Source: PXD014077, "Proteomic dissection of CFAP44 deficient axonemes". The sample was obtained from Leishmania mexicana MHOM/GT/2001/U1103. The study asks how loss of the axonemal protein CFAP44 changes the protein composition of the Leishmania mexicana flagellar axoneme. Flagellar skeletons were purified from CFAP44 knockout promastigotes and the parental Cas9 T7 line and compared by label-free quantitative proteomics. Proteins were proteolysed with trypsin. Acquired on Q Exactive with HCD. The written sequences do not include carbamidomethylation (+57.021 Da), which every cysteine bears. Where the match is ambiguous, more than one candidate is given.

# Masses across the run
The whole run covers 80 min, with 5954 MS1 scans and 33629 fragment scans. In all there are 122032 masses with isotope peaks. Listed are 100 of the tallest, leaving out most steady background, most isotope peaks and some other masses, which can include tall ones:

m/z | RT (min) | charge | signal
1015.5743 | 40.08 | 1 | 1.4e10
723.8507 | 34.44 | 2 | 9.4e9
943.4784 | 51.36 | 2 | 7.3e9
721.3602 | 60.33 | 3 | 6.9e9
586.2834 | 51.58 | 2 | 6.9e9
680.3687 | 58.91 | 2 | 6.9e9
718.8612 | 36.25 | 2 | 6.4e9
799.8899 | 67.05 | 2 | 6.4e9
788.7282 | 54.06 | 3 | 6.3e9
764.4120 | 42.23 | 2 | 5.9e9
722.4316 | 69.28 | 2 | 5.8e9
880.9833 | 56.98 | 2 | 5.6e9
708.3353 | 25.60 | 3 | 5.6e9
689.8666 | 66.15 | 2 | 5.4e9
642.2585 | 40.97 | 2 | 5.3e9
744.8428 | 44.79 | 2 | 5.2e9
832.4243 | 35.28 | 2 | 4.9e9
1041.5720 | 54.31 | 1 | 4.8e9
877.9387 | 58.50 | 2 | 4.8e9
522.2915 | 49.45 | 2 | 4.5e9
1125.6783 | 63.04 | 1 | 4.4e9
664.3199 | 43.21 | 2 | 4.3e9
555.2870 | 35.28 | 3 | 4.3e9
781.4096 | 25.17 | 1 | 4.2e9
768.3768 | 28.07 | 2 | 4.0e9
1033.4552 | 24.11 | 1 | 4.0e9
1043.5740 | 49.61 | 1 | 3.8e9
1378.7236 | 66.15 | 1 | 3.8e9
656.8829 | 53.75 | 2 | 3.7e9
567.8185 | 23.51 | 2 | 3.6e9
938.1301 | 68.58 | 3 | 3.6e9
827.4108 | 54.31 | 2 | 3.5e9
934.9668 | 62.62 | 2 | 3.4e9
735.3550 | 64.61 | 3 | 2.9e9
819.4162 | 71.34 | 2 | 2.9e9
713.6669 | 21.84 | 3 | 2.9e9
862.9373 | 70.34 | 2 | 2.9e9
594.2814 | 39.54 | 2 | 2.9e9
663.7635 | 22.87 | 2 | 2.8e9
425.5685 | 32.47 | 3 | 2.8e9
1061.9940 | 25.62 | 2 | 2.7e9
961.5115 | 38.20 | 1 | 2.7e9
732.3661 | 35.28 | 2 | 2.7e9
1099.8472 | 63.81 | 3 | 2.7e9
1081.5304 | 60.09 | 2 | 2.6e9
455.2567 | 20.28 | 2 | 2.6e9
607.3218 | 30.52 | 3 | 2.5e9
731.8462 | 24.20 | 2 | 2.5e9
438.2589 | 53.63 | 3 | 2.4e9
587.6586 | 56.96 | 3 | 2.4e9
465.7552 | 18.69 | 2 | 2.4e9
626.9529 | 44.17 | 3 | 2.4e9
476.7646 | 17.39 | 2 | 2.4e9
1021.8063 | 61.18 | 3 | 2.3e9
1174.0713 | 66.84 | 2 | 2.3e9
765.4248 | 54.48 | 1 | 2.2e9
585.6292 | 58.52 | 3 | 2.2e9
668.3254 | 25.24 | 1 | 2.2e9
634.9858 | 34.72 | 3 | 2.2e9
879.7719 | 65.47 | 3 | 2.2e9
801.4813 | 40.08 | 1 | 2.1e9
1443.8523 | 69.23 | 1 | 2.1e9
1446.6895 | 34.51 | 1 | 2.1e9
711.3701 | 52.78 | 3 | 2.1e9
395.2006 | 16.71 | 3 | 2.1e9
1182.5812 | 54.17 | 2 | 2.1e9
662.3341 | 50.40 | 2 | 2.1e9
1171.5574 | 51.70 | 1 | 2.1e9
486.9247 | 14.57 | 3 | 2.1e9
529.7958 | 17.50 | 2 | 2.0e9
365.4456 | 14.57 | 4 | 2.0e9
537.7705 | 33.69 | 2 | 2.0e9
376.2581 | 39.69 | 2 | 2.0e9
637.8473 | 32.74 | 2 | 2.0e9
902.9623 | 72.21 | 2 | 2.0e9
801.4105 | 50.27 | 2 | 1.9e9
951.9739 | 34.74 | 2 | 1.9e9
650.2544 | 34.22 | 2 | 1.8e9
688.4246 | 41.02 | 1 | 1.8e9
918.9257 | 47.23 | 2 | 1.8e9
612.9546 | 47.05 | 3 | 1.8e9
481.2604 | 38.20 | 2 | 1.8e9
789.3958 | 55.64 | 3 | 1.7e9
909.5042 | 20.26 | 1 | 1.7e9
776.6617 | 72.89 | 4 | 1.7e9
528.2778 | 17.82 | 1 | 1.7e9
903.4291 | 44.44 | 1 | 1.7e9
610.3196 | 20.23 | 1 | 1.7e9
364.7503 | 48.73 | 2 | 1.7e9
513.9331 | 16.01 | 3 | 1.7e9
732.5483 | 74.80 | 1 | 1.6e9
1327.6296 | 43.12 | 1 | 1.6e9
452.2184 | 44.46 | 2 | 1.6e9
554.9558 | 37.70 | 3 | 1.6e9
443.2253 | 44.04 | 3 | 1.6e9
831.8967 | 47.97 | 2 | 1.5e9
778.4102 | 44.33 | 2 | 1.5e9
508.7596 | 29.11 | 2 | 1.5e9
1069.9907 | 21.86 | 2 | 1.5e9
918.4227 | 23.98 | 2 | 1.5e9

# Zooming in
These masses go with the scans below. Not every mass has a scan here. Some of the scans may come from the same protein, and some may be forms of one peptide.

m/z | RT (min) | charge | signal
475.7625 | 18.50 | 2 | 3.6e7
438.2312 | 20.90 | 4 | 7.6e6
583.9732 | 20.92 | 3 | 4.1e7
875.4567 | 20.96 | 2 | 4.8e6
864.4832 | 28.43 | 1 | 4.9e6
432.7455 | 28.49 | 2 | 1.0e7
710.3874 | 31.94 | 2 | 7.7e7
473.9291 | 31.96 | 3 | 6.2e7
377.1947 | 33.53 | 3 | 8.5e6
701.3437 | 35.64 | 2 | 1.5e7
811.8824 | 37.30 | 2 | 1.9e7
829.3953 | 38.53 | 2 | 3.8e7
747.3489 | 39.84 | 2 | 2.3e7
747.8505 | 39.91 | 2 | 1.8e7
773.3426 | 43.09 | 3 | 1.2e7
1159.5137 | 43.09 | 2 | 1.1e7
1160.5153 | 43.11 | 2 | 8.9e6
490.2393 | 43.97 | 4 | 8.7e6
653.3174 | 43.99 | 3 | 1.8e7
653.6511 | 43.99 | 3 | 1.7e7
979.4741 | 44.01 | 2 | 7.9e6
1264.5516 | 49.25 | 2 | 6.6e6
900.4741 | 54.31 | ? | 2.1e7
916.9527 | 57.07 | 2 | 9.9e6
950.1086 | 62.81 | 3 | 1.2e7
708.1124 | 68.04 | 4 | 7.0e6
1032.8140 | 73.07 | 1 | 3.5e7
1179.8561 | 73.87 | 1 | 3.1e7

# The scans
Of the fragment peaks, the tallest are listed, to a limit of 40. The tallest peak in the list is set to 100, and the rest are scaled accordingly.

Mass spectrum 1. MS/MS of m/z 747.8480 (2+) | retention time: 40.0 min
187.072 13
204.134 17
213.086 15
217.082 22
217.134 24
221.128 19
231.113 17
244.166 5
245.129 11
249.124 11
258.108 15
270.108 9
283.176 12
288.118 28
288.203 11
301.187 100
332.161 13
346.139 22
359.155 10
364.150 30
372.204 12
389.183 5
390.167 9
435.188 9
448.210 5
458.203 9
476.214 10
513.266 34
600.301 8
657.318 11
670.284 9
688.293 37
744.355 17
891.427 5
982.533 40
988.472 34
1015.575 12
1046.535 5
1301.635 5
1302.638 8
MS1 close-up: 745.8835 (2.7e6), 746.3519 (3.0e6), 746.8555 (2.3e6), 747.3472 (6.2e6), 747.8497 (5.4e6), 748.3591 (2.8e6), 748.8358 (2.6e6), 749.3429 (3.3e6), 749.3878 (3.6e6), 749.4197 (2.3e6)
Putative peptide: FTDAAPFSGSPDPGK isolated at M+1
Confidence in the match: 0.99
Alternatives: none found
Protein: Sperm-tail PG-rich repeat (LMXM_34_3925, E9B6S0)
Assignments: 187.072: internal DA, 204.134: y2, 213.086: internal PD, 217.082: internal TD, 217.134: internal PF-28, 221.128: a2, 231.113: b2-18, 245.129: internal PF, 249.124: b2, 258.108: internal DAA, 270.108: internal DPG, 283.176: y3-18, 288.118: internal TDA, 301.187: y3, 332.161: internal PFS, 346.139: b3-18, 359.155: internal TDAA, 364.150: b3, 389.183: internal PFSG, 435.188: b4, 476.214: internal PFSGS, 513.266: y5, 600.301: y6, 657.318: y7, 744.355: y8, 891.427: y9, 988.472: y10

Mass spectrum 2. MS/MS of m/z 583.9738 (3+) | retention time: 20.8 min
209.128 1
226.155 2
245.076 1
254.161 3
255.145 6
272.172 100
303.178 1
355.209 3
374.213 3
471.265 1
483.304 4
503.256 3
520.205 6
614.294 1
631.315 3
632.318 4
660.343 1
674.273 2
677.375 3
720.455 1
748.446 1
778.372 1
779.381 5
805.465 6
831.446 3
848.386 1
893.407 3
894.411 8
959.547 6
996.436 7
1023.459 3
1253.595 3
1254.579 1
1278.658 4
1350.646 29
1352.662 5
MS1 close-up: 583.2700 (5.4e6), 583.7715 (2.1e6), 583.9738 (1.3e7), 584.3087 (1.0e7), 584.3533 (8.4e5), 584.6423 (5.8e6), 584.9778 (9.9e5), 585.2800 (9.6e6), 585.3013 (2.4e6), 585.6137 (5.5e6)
Putative peptide: KPTRPPAGPGPGSYDPR
Confidence in the match: 0.90
Alternatives: none found
Protein: Sperm-tail PG-rich repeat (LMXM_34_3925, E9B6S0)
Assignments: 209.128: b2-17, 226.155: b2, 254.161: y2-18, 255.145: y2-17, 272.172: y2, 355.209: internal PTR, 471.265: b10-18^2, 483.304: b4, 520.205: internal PGSYD, 720.455: a7, 748.446: b7, 805.465: b8, 848.386: y8, 959.547: b10
Probably mixed in: AAEDFQEAQR [z=2] - 303.178: y2, 374.213: y3, 503.256: y4, 631.315: y5, 893.407: y7

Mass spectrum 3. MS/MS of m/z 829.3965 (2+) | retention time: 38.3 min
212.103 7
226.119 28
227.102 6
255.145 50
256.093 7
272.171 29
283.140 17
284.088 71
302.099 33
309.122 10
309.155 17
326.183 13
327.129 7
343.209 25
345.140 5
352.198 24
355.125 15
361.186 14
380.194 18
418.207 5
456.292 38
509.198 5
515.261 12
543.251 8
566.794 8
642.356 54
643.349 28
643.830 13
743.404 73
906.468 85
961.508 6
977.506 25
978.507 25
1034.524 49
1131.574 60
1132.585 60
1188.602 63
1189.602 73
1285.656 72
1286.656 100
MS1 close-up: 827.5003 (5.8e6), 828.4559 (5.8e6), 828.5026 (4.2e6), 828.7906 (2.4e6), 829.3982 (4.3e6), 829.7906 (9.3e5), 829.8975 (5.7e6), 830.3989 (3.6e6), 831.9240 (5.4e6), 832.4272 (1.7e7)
Putative peptide: EGDAPGPGAYTGEIAPR
Confidence in the match: 0.99
Alternatives: none found
Protein: Sperm-tail PG-rich repeat (LMXM_34_3925, E9B6S0)
Assignments: 212.103: internal GPG, 226.119: internal APG, 255.145: y2-17, 272.171: y2, 283.140: internal GPGA, 284.088: b3-18, 302.099: b3, 309.155: internal PGPG, 326.183: y3-17, 343.209: y3, 355.125: b4-18, 380.194: internal PGPGA, 456.292: y4, 509.198: b6-18, 642.356: y6, 743.404: y7, 906.468: y8, 977.506: y9, 978.507: y9 isotope, 1034.524: y10, 1131.574: y11, 1132.585: y11 isotope, 1188.602: y12, 1189.602: y12 isotope, 1285.656: y13, 1286.656: y13 isotope

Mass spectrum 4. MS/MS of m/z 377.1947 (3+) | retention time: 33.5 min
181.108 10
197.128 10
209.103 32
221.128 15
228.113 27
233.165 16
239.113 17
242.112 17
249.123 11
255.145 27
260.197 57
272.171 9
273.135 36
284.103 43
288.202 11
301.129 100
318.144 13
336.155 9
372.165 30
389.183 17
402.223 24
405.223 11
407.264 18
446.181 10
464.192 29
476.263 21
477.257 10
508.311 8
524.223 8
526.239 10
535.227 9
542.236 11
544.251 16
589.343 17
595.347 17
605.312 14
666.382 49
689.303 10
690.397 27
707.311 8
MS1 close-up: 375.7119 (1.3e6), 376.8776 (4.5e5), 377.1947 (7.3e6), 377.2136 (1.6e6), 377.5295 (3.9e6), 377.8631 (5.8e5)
Putative peptide: YYHASTFLK
Confidence in the match: 0.99
Alternatives: none found
Protein: Sperm-tail PG-rich repeat (LMXM_34_3925, E9B6S0)
Assignments: 260.197: y2, 318.144: internal STF-18, 336.155: internal STF, 372.165: internal YHA, 402.223: y7^2, 407.264: y3, 446.181: b3-18, 464.192: b3, 508.311: y4, 535.227: b4, 595.347: y5, 666.382: y6

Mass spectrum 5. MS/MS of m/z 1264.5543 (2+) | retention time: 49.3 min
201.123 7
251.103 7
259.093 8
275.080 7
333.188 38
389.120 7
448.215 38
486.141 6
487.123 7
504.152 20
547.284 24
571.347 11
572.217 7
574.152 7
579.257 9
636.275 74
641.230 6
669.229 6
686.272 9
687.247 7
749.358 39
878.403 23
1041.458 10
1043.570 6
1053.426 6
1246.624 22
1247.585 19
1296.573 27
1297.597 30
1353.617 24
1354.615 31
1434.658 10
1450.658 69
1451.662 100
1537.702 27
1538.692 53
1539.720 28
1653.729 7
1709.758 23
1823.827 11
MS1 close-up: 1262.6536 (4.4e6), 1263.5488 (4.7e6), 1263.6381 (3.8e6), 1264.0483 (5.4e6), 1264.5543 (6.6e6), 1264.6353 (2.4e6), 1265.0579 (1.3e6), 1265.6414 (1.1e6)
Putative peptide: SLCGGNDLGDSPGPGTYEIGMGSER isolated at M+2
Confidence in the match: 0.95
Alternatives: none found
Protein: Sperm-tail PG-rich repeat (LMXM_34_3925, E9B6S0)
Assignments: 201.123: b2, 275.080: internal CGG, 448.215: y4, 572.217: b6-17, 579.257: y5, 636.275: y6, 687.247: b7-17, 749.358: y7, 878.403: y8, 1041.458: y9, 1296.573: y12, 1353.617: y13, 1354.615: y13 isotope, 1450.658: y14, 1451.662: y14 isotope, 1537.702: y15, 1538.692: y15 isotope, 1709.758: y17

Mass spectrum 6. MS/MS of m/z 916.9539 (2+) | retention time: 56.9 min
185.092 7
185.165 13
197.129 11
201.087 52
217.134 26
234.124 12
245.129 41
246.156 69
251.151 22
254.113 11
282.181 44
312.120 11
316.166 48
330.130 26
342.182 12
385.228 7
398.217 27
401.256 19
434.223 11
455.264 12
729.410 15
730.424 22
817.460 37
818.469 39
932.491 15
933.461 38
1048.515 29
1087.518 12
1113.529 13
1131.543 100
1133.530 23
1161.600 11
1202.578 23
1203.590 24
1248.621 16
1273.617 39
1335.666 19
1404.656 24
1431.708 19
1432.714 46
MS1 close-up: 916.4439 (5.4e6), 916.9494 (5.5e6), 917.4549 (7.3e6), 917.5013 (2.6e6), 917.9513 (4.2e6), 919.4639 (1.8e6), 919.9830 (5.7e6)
Putative peptide: FPALMAAPTPGPGTYDAR
Confidence in the match: 0.90
Alternatives: none found
Protein: Sperm-tail PG-rich repeat (LMXM_34_3925, E9B6S0)
Assignments: 217.134: a2, 245.129: b2, 246.156: y2, 282.181: internal PAL, 316.166: b3, 1113.529: y11-18, 1131.543: y11, 1202.578: y12, 1203.590: y12 isotope, 1273.617: y13, 1404.656: y14

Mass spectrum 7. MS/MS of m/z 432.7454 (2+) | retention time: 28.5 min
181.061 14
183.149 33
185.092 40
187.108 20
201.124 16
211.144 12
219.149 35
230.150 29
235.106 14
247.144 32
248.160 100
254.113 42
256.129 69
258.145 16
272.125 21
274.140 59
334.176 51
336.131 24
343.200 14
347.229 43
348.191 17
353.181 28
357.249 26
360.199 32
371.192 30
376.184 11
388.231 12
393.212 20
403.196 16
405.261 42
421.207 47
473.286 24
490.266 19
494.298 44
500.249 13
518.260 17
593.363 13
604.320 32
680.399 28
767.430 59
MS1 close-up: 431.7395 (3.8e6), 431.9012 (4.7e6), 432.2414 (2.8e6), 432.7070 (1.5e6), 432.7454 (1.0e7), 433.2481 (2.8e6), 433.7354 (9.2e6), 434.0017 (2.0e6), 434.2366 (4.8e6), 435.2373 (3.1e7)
Putative peptide: PSSVFVTK
Confidence in the match: 0.99
Alternatives: none found
Protein: Sperm-tail PG-rich repeat (LMXM_34_3925, E9B6S0)
Assignments: 185.092: b2, 187.108: internal SV, 201.124: internal VT, 219.149: internal VF-28, 230.150: y2-18, 247.144: internal VF, 248.160: y2, 254.113: b3-18, 256.129: internal SSV-18, 272.125: b3, 274.140: internal SSV, 334.176: internal SVF, 343.200: a4, 347.229: y3, 348.191: internal FVT, 353.181: b4-18, 371.192: b4, 421.207: internal SSVF, 490.266: a5, 494.298: y4, 500.249: b5-18, 518.260: b5, 593.363: y5, 680.399: y6, 767.430: y7

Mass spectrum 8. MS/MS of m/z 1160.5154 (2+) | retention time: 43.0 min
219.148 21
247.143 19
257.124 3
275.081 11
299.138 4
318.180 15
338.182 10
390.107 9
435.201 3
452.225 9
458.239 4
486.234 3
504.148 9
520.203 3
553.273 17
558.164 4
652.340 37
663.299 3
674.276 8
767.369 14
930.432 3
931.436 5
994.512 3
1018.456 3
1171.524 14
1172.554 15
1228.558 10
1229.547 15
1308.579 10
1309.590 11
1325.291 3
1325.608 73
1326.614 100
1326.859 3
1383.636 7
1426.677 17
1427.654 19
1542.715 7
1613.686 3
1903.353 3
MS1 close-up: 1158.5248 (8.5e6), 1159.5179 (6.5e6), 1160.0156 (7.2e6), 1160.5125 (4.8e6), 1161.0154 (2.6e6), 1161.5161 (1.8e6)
Putative peptide: FVAANCNDTPGPGSYDVTNYR isolated at M+2
Confidence in the match: 0.95
Alternatives: none found
Protein: Sperm-tail PG-rich repeat (LMXM_34_3925, E9B6S0)
Assignments: 219.148: a2, 247.143: b2, 257.124: internal AAN, 275.081: internal NC, 318.180: b3, 338.182: y2, 390.107: internal CND, 435.201: y3-17, 452.225: y3, 486.234: b5-17, 504.148: internal NCND, 520.203: internal PGSYD, 553.273: y4, 652.340: y5, 663.299: b6, 767.369: y6, 930.432: y7, 931.436: y7 isotope, 1171.524: y10, 1228.558: y11, 1308.579: y12-17, 1309.590: y12-17 isotope, 1325.608: y12, 1326.614: y12 isotope

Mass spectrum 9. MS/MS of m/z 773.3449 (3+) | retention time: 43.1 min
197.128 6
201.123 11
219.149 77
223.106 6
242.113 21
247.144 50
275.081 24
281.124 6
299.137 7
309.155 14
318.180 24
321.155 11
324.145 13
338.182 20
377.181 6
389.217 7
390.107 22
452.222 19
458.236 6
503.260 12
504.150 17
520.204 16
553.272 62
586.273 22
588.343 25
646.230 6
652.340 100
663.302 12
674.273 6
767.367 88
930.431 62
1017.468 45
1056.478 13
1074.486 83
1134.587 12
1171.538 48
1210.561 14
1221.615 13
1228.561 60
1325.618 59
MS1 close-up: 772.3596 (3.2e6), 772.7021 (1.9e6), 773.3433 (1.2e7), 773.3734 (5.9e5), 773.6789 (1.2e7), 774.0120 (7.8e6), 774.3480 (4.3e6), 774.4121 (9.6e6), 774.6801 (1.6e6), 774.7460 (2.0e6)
Putative peptide: FVAANCNDTPGPGSYDVTNYR
Confidence in the match: 0.99
Alternatives: none found
Protein: Sperm-tail PG-rich repeat (LMXM_34_3925, E9B6S0)
Assignments: 201.123: internal VT, 219.149: a2, 242.113: internal PGS, 247.144: b2, 275.081: internal NC, 299.137: internal GPGS, 309.155: internal PGPG, 318.180: b3, 321.155: y2-17, 338.182: y2, 389.217: b4, 390.107: internal CND, 452.222: y3, 503.260: b5, 504.150: internal NCND, 520.204: internal PGSYD, 553.272: y4, 586.273: y10^2, 652.340: y5, 767.367: y6, 930.431: y7, 1017.468: y8, 1056.478: y9-18, 1074.486: y9, 1171.538: y10, 1210.561: y11-18, 1228.561: y11, 1325.618: y12

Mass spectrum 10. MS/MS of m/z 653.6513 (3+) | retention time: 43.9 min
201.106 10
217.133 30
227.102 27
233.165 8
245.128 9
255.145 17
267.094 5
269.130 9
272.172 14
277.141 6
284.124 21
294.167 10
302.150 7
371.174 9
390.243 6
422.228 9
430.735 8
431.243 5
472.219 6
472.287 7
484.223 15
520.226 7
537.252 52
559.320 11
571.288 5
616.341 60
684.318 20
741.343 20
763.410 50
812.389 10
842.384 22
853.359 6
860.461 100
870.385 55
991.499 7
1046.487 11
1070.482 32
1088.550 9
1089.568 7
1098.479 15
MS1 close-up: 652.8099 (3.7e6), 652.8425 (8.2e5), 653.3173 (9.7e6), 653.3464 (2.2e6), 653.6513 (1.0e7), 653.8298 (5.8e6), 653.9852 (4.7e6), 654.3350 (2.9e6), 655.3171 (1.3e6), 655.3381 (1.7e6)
Putative peptide: RHQDFGEPMPFGSTVPR isolated at M+1
Confidence in the match: 0.99
Alternatives: none found
Protein: Sperm-tail PG-rich repeat (LMXM_34_3925, E9B6S0)
Assignments: 217.133: internal PF-28, 227.102: internal EP, 245.128: internal PF, 255.145: y2-17, 269.130: b4^2, 272.172: y2, 277.141: b2-17, 284.124: internal GEP, 294.167: b2, 302.150: internal PFG, 371.174: b6^2, 422.228: b3, 430.735: y8^2, 472.287: y4, 484.223: b8^2, 520.226: b4-17, 537.252: b4, 559.320: y5, 616.341: y6, 684.318: b5, 741.343: b6, 763.410: y7, 842.384: a7, 853.359: b7-17, 860.461: y8, 870.385: b7, 991.499: y9, 1070.482: a9, 1088.550: y10, 1098.479: b9

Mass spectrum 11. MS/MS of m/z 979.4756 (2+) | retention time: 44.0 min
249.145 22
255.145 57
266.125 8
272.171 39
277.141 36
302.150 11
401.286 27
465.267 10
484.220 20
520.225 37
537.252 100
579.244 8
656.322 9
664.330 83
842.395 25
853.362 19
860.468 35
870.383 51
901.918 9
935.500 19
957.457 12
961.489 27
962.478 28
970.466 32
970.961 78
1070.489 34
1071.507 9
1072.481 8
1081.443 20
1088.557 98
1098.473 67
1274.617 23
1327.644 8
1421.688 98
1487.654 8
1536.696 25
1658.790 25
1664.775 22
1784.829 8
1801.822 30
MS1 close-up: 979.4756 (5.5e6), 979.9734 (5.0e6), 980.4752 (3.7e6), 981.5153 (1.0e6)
Putative peptide: RHQDFGEPMPFGSTVPR
Confidence in the match: 0.99
Alternatives: none found
Protein: Sperm-tail PG-rich repeat (LMXM_34_3925, E9B6S0)
Assignments: 255.145: y2-17, 266.125: internal HQ, 272.171: y2, 277.141: b2-17, 302.150: internal PFG, 484.220: b8^2, 520.225: b4-17, 537.252: b4, 853.362: b7-17, 860.468: y8, 870.383: b7, 970.466: p-18^2, 970.961: p-17^2, 1081.443: b9-17, 1088.557: y10, 1098.473: b9, 1274.617: y12, 1421.688: y13, 1536.696: y14, 1664.775: y15, 1784.829: y16-17, 1801.822: y16

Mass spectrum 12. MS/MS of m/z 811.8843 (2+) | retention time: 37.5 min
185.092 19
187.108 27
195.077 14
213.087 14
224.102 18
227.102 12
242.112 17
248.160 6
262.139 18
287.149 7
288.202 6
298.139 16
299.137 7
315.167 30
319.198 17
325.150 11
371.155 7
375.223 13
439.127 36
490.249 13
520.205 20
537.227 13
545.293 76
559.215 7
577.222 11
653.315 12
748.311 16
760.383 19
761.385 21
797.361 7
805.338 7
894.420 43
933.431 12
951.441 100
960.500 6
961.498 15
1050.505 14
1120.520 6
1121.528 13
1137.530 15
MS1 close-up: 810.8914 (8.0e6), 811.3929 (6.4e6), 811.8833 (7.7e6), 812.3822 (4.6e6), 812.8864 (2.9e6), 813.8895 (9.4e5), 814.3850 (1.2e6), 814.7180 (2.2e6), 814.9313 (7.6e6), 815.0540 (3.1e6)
Putative peptide: ETTGPSVGPGSYDLDK
Confidence in the match: 0.99
Alternatives: none found
Protein: Sperm-tail PG-rich repeat (LMXM_34_3925, E9B6S0)
Assignments: 213.087: b2-18, 224.102: internal GPS-18, 242.112: internal GPS, 262.139: y2, 371.155: b4-18, 375.223: y3, 490.249: y4, 520.205: internal PGSYD, 653.315: y5, 797.361: y7, 894.420: y8, 933.431: y9-18, 951.441: y9, 1050.505: y10, 1120.520: y11-17, 1137.530: y11

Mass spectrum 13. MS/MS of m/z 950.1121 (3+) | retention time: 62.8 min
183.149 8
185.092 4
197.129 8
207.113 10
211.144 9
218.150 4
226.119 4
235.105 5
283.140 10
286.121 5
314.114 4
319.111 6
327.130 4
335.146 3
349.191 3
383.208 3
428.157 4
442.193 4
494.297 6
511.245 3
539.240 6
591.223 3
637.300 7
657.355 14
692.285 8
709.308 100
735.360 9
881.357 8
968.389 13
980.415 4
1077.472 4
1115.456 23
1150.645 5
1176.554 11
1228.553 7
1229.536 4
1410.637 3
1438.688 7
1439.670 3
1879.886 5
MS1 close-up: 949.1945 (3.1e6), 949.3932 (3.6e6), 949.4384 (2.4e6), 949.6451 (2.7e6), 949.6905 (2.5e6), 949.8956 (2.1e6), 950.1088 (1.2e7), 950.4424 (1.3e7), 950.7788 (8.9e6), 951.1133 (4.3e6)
Putative peptide: FSPVWSQHPQSEPLIFSGDPYNCR
Confidence in the match: 0.90
Alternatives: none found
Protein: Sperm-tail PG-rich repeat (LMXM_34_3925, E9B6S0)
Assignments: 183.149: internal PL-28, 185.092: internal SP, 197.129: internal PV, 207.113: a2, 211.144: internal PL, 226.119: internal PQ, 235.105: b2, 335.146: y2, 383.208: internal PVW, 442.193: internal PQSE, 692.285: y5-17, 709.308: y5, 735.360: internal PVWSQH, 881.357: y7, 968.389: y8, 1115.456: y9, 1176.554: b10-18, 1228.553: y10, 1410.637: b12, 1438.688: y12, 1879.886: y16

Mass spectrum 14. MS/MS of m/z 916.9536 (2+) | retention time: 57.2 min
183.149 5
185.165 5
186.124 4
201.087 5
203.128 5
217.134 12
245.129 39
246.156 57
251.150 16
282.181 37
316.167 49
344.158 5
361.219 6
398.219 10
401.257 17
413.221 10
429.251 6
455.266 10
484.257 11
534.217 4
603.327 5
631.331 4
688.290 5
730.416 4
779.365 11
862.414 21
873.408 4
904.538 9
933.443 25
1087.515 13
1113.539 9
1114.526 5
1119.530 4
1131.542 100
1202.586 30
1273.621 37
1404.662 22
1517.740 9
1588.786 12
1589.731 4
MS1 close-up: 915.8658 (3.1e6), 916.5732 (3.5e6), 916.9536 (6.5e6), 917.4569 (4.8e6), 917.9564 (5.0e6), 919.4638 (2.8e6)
Same precursor as scan 6 and at about the same time. Shared peaks include scan 6's b2, b3, y2, y11, y12, y13 and y14.
Putative peptide: FPALMAAPTPGPGTYDAR
Confidence in the match: 0.99
Alternatives: none found
Protein: Sperm-tail PG-rich repeat (LMXM_34_3925, E9B6S0)
Assignments: 217.134: a2, 245.129: b2, 246.156: y2, 282.181: internal PAL, 316.167: b3, 344.158: y3-17, 401.257: a4, 413.221: internal PALM, 429.251: b4, 484.257: internal PALMA, 534.217: internal PGTYD, 631.331: b6, 779.365: y7, 933.443: y9, 1113.539: y11-18, 1114.526: y11-17, 1131.542: y11, 1202.586: y12, 1273.621: y13, 1404.662: y14, 1517.740: y15, 1588.786: y16

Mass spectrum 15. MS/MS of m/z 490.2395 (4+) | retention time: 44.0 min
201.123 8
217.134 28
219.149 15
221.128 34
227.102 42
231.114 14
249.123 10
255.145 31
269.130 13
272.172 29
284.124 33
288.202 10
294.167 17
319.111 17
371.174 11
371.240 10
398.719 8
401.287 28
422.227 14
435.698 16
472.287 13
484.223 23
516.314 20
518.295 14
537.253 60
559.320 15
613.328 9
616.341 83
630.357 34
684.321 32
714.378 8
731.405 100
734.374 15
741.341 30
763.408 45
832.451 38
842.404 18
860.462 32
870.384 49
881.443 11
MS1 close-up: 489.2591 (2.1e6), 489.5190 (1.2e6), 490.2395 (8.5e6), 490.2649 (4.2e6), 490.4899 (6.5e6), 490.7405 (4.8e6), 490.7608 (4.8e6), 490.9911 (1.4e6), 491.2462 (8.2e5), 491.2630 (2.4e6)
Same neutral mass as scan 11, at another charge and at about the same time. The peaks in common include that scan's b4, b7, b8^2, y2 and y8.
Putative peptide: RHQDFGEPMPFGSTVPR
Confidence in the match: 0.99
Alternatives: none found
Protein: Sperm-tail PG-rich repeat (LMXM_34_3925, E9B6S0)
Assignments: 201.123: internal TV, 227.102: internal EP, 255.145: y2-17, 269.130: b4^2, 272.172: y2, 284.124: internal GEP, 294.167: b2, 371.174: b6^2, 371.240: y3, 422.227: b3, 435.698: b7^2, 472.287: y4, 484.223: b8^2, 537.253: b4, 559.320: y5, 616.341: y6, 684.321: b5, 741.341: b6, 763.408: y7, 860.462: y8, 870.384: b7

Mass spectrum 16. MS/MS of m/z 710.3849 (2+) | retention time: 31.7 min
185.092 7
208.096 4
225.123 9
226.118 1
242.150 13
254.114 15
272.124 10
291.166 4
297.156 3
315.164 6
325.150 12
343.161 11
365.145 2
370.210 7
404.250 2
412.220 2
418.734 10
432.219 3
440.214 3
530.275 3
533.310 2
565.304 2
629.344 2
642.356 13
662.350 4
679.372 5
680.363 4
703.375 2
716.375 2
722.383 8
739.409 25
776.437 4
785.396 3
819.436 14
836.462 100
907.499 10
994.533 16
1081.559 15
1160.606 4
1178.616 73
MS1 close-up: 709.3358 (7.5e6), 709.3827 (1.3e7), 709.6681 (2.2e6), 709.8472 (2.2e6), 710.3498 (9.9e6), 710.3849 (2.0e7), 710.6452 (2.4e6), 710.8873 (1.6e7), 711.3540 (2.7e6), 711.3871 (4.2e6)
Putative peptide: IQPSSAPPPLQER
Confidence in the match: 0.99
Alternatives: none found
Protein: Sperm-tail PG-rich repeat (LMXM_34_3925, E9B6S0)
Assignments: 185.092: internal PS, 225.123: b2-17, 226.118: internal QP, 242.150: b2, 254.114: internal PSS-18, 272.124: internal PSS, 343.161: internal PSSA, 370.210: y6^2, 418.734: y7^2, 432.219: y3, 440.214: internal PSSAP, 533.310: internal PPPLQ, 642.356: y5, 662.350: internal PPPLQE, 722.383: y6-17, 739.409: y6, 819.436: y7-17, 836.462: y7, 907.499: y8, 994.533: y9, 1081.559: y10, 1160.606: y11-18, 1178.616: y11

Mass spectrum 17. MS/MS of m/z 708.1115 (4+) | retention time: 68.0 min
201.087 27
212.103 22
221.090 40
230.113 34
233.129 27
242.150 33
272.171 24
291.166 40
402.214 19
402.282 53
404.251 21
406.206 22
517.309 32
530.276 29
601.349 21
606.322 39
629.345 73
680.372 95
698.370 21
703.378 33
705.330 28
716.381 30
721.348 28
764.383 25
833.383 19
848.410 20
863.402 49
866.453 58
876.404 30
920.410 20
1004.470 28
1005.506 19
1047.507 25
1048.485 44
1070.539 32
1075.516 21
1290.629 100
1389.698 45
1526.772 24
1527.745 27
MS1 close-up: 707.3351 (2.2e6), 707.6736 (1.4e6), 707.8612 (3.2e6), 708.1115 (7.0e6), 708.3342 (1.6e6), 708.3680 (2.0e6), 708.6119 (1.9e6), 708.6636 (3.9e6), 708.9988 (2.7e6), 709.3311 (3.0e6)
Putative peptide: unidentified

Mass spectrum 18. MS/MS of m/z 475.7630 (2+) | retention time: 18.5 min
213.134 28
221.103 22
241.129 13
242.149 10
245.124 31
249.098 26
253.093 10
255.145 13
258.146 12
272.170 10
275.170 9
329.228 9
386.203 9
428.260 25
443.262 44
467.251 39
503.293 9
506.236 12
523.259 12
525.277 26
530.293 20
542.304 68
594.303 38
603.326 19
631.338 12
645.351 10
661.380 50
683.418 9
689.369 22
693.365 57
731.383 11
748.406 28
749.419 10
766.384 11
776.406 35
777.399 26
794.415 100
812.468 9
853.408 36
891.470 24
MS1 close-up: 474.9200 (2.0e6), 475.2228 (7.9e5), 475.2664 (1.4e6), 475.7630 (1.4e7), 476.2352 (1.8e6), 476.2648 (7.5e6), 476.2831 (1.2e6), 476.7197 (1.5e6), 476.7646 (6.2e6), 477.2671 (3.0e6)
Putative peptide: RTVANFSR
Confidence in the match: 0.99
Alternatives: none found
Protein: Sperm-tail PG-rich repeat (LMXM_34_3925, E9B6S0)
Assignments: 241.129: b2-17, 245.124: y2-17, 329.228: a3, 386.203: internal TVAN, 428.260: b4, 467.251: p-17^2, 506.236: y4-17, 523.259: y4, 525.277: b5-17, 542.304: b5, 594.303: y5, 661.380: a6, 689.369: b6, 693.365: y6, 748.406: a7, 776.406: b7, 777.399: y7-17, 794.415: y7

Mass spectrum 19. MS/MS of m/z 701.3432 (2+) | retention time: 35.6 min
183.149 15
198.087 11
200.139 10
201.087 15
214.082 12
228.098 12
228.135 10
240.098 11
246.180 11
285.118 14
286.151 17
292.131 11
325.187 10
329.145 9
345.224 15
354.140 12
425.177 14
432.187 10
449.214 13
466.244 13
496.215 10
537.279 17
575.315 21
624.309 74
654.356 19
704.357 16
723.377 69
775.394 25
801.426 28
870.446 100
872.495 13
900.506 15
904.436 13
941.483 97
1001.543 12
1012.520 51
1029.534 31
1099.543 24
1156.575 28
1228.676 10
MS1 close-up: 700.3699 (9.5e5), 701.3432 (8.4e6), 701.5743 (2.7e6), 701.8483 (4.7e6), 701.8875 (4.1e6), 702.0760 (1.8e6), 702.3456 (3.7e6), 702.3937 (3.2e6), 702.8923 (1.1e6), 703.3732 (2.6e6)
Putative peptide: TGSGSAAFVSAYQR
Confidence in the match: 0.99
Alternatives: none found
Protein: Sperm-tail PG-rich repeat (LMXM_34_3925, E9B6S0)
Assignments: 228.098: b3-18, 285.118: b4-18, 286.151: y2-17, 292.131: internal YQ, 449.214: y3-17, 466.244: y3, 537.279: y4, 624.309: y5, 723.377: y6, 870.446: y7, 941.483: y8, 1012.520: y9, 1099.543: y10, 1156.575: y11

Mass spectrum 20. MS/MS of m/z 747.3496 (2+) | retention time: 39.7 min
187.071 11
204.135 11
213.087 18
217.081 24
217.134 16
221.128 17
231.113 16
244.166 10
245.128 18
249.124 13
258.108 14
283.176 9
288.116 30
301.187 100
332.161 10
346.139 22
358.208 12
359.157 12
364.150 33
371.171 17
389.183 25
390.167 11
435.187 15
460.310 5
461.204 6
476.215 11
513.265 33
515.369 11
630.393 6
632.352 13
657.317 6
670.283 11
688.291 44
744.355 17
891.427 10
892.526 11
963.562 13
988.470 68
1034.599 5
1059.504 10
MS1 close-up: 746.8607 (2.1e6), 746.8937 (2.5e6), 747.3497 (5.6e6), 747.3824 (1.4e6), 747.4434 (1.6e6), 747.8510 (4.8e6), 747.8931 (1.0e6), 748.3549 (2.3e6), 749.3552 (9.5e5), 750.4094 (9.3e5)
Putative peptide: FTDAAPFSGSPDPGK
Confidence in the match: 0.99
Alternatives: none found
Protein: Sperm-tail PG-rich repeat (LMXM_34_3925, E9B6S0)
Assignments: 187.071: internal DA, 204.135: y2, 213.087: internal PD, 217.081: internal TD, 217.134: internal PF-28, 221.128: a2, 231.113: b2-18, 245.128: internal PF, 249.124: b2, 258.108: internal DAA, 283.176: y3-18, 301.187: y3, 332.161: internal PFS, 346.139: b3-18, 359.157: internal TDAA, 364.150: b3, 389.183: internal PFSG, 435.187: b4, 476.215: internal PFSGS, 513.265: y5, 657.317: y7, 744.355: y8, 891.427: y9, 988.470: y10, 1059.504: y11

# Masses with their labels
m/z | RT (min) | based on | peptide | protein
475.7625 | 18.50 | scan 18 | RTVANFSR | Sperm-tail PG-rich repeat (E9B6S0)
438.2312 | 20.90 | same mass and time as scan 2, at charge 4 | KPTRPPAGPGPGSYDPR | Sperm-tail PG-rich repeat (E9B6S0)
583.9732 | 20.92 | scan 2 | KPTRPPAGPGPGSYDPR | Sperm-tail PG-rich repeat (E9B6S0)
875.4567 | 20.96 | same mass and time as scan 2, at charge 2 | KPTRPPAGPGPGSYDPR | Sperm-tail PG-rich repeat (E9B6S0)
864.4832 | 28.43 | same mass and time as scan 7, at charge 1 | PSSVFVTK | Sperm-tail PG-rich repeat (E9B6S0)
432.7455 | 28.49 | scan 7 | PSSVFVTK | Sperm-tail PG-rich repeat (E9B6S0)
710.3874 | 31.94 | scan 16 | IQPSSAPPPLQER | Sperm-tail PG-rich repeat (E9B6S0)
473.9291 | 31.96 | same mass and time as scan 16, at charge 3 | IQPSSAPPPLQER | Sperm-tail PG-rich repeat (E9B6S0)
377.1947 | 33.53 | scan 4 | YYHASTFLK | Sperm-tail PG-rich repeat (E9B6S0)
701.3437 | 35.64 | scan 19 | TGSGSAAFVSAYQR | Sperm-tail PG-rich repeat (E9B6S0)
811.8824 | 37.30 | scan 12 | ETTGPSVGPGSYDLDK | Sperm-tail PG-rich repeat (E9B6S0)
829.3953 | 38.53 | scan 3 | EGDAPGPGAYTGEIAPR | Sperm-tail PG-rich repeat (E9B6S0)
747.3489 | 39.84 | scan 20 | FTDAAPFSGSPDPGK | Sperm-tail PG-rich repeat (E9B6S0)
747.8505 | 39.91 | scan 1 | FTDAAPFSGSPDPGK isolated at M+1 | Sperm-tail PG-rich repeat (E9B6S0)
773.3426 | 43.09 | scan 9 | FVAANCNDTPGPGSYDVTNYR | Sperm-tail PG-rich repeat (E9B6S0)
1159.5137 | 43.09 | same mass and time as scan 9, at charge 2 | FVAANCNDTPGPGSYDVTNYR | Sperm-tail PG-rich repeat (E9B6S0)
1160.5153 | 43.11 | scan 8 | FVAANCNDTPGPGSYDVTNYR isolated at M+2 | Sperm-tail PG-rich repeat (E9B6S0)
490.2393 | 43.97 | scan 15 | RHQDFGEPMPFGSTVPR | Sperm-tail PG-rich repeat (E9B6S0)
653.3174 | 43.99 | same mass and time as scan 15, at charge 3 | RHQDFGEPMPFGSTVPR | Sperm-tail PG-rich repeat (E9B6S0)
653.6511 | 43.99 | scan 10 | RHQDFGEPMPFGSTVPR isolated at M+1 | Sperm-tail PG-rich repeat (E9B6S0)
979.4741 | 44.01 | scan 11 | RHQDFGEPMPFGSTVPR | Sperm-tail PG-rich repeat (E9B6S0)
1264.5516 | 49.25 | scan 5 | SLCGGNDLGDSPGPGTYEIGMGSER isolated at M+2 | Sperm-tail PG-rich repeat (E9B6S0)
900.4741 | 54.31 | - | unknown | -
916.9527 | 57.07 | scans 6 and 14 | FPALMAAPTPGPGTYDAR | Sperm-tail PG-rich repeat (E9B6S0)
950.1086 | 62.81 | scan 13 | FSPVWSQHPQSEPLIFSGDPYNCR | Sperm-tail PG-rich repeat (E9B6S0)
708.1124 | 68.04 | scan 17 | unknown | -
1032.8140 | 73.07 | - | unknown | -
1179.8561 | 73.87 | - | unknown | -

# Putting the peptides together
- Scans 1, 2, 3, 4, 5, 6, 7, 8, 9, 10, 11, 12, 13, 14, 15, 16, 18, 19 and 20: 14 peptides of Sperm-tail PG-rich repeat (LMXM_34_3925, E9B6S0). These scans cover residues 16-39, 89-109, 165-181, 192-199, 203-227, 251-267, 273-304, 308-348, 363-375 and 438-461 of its 476 residues.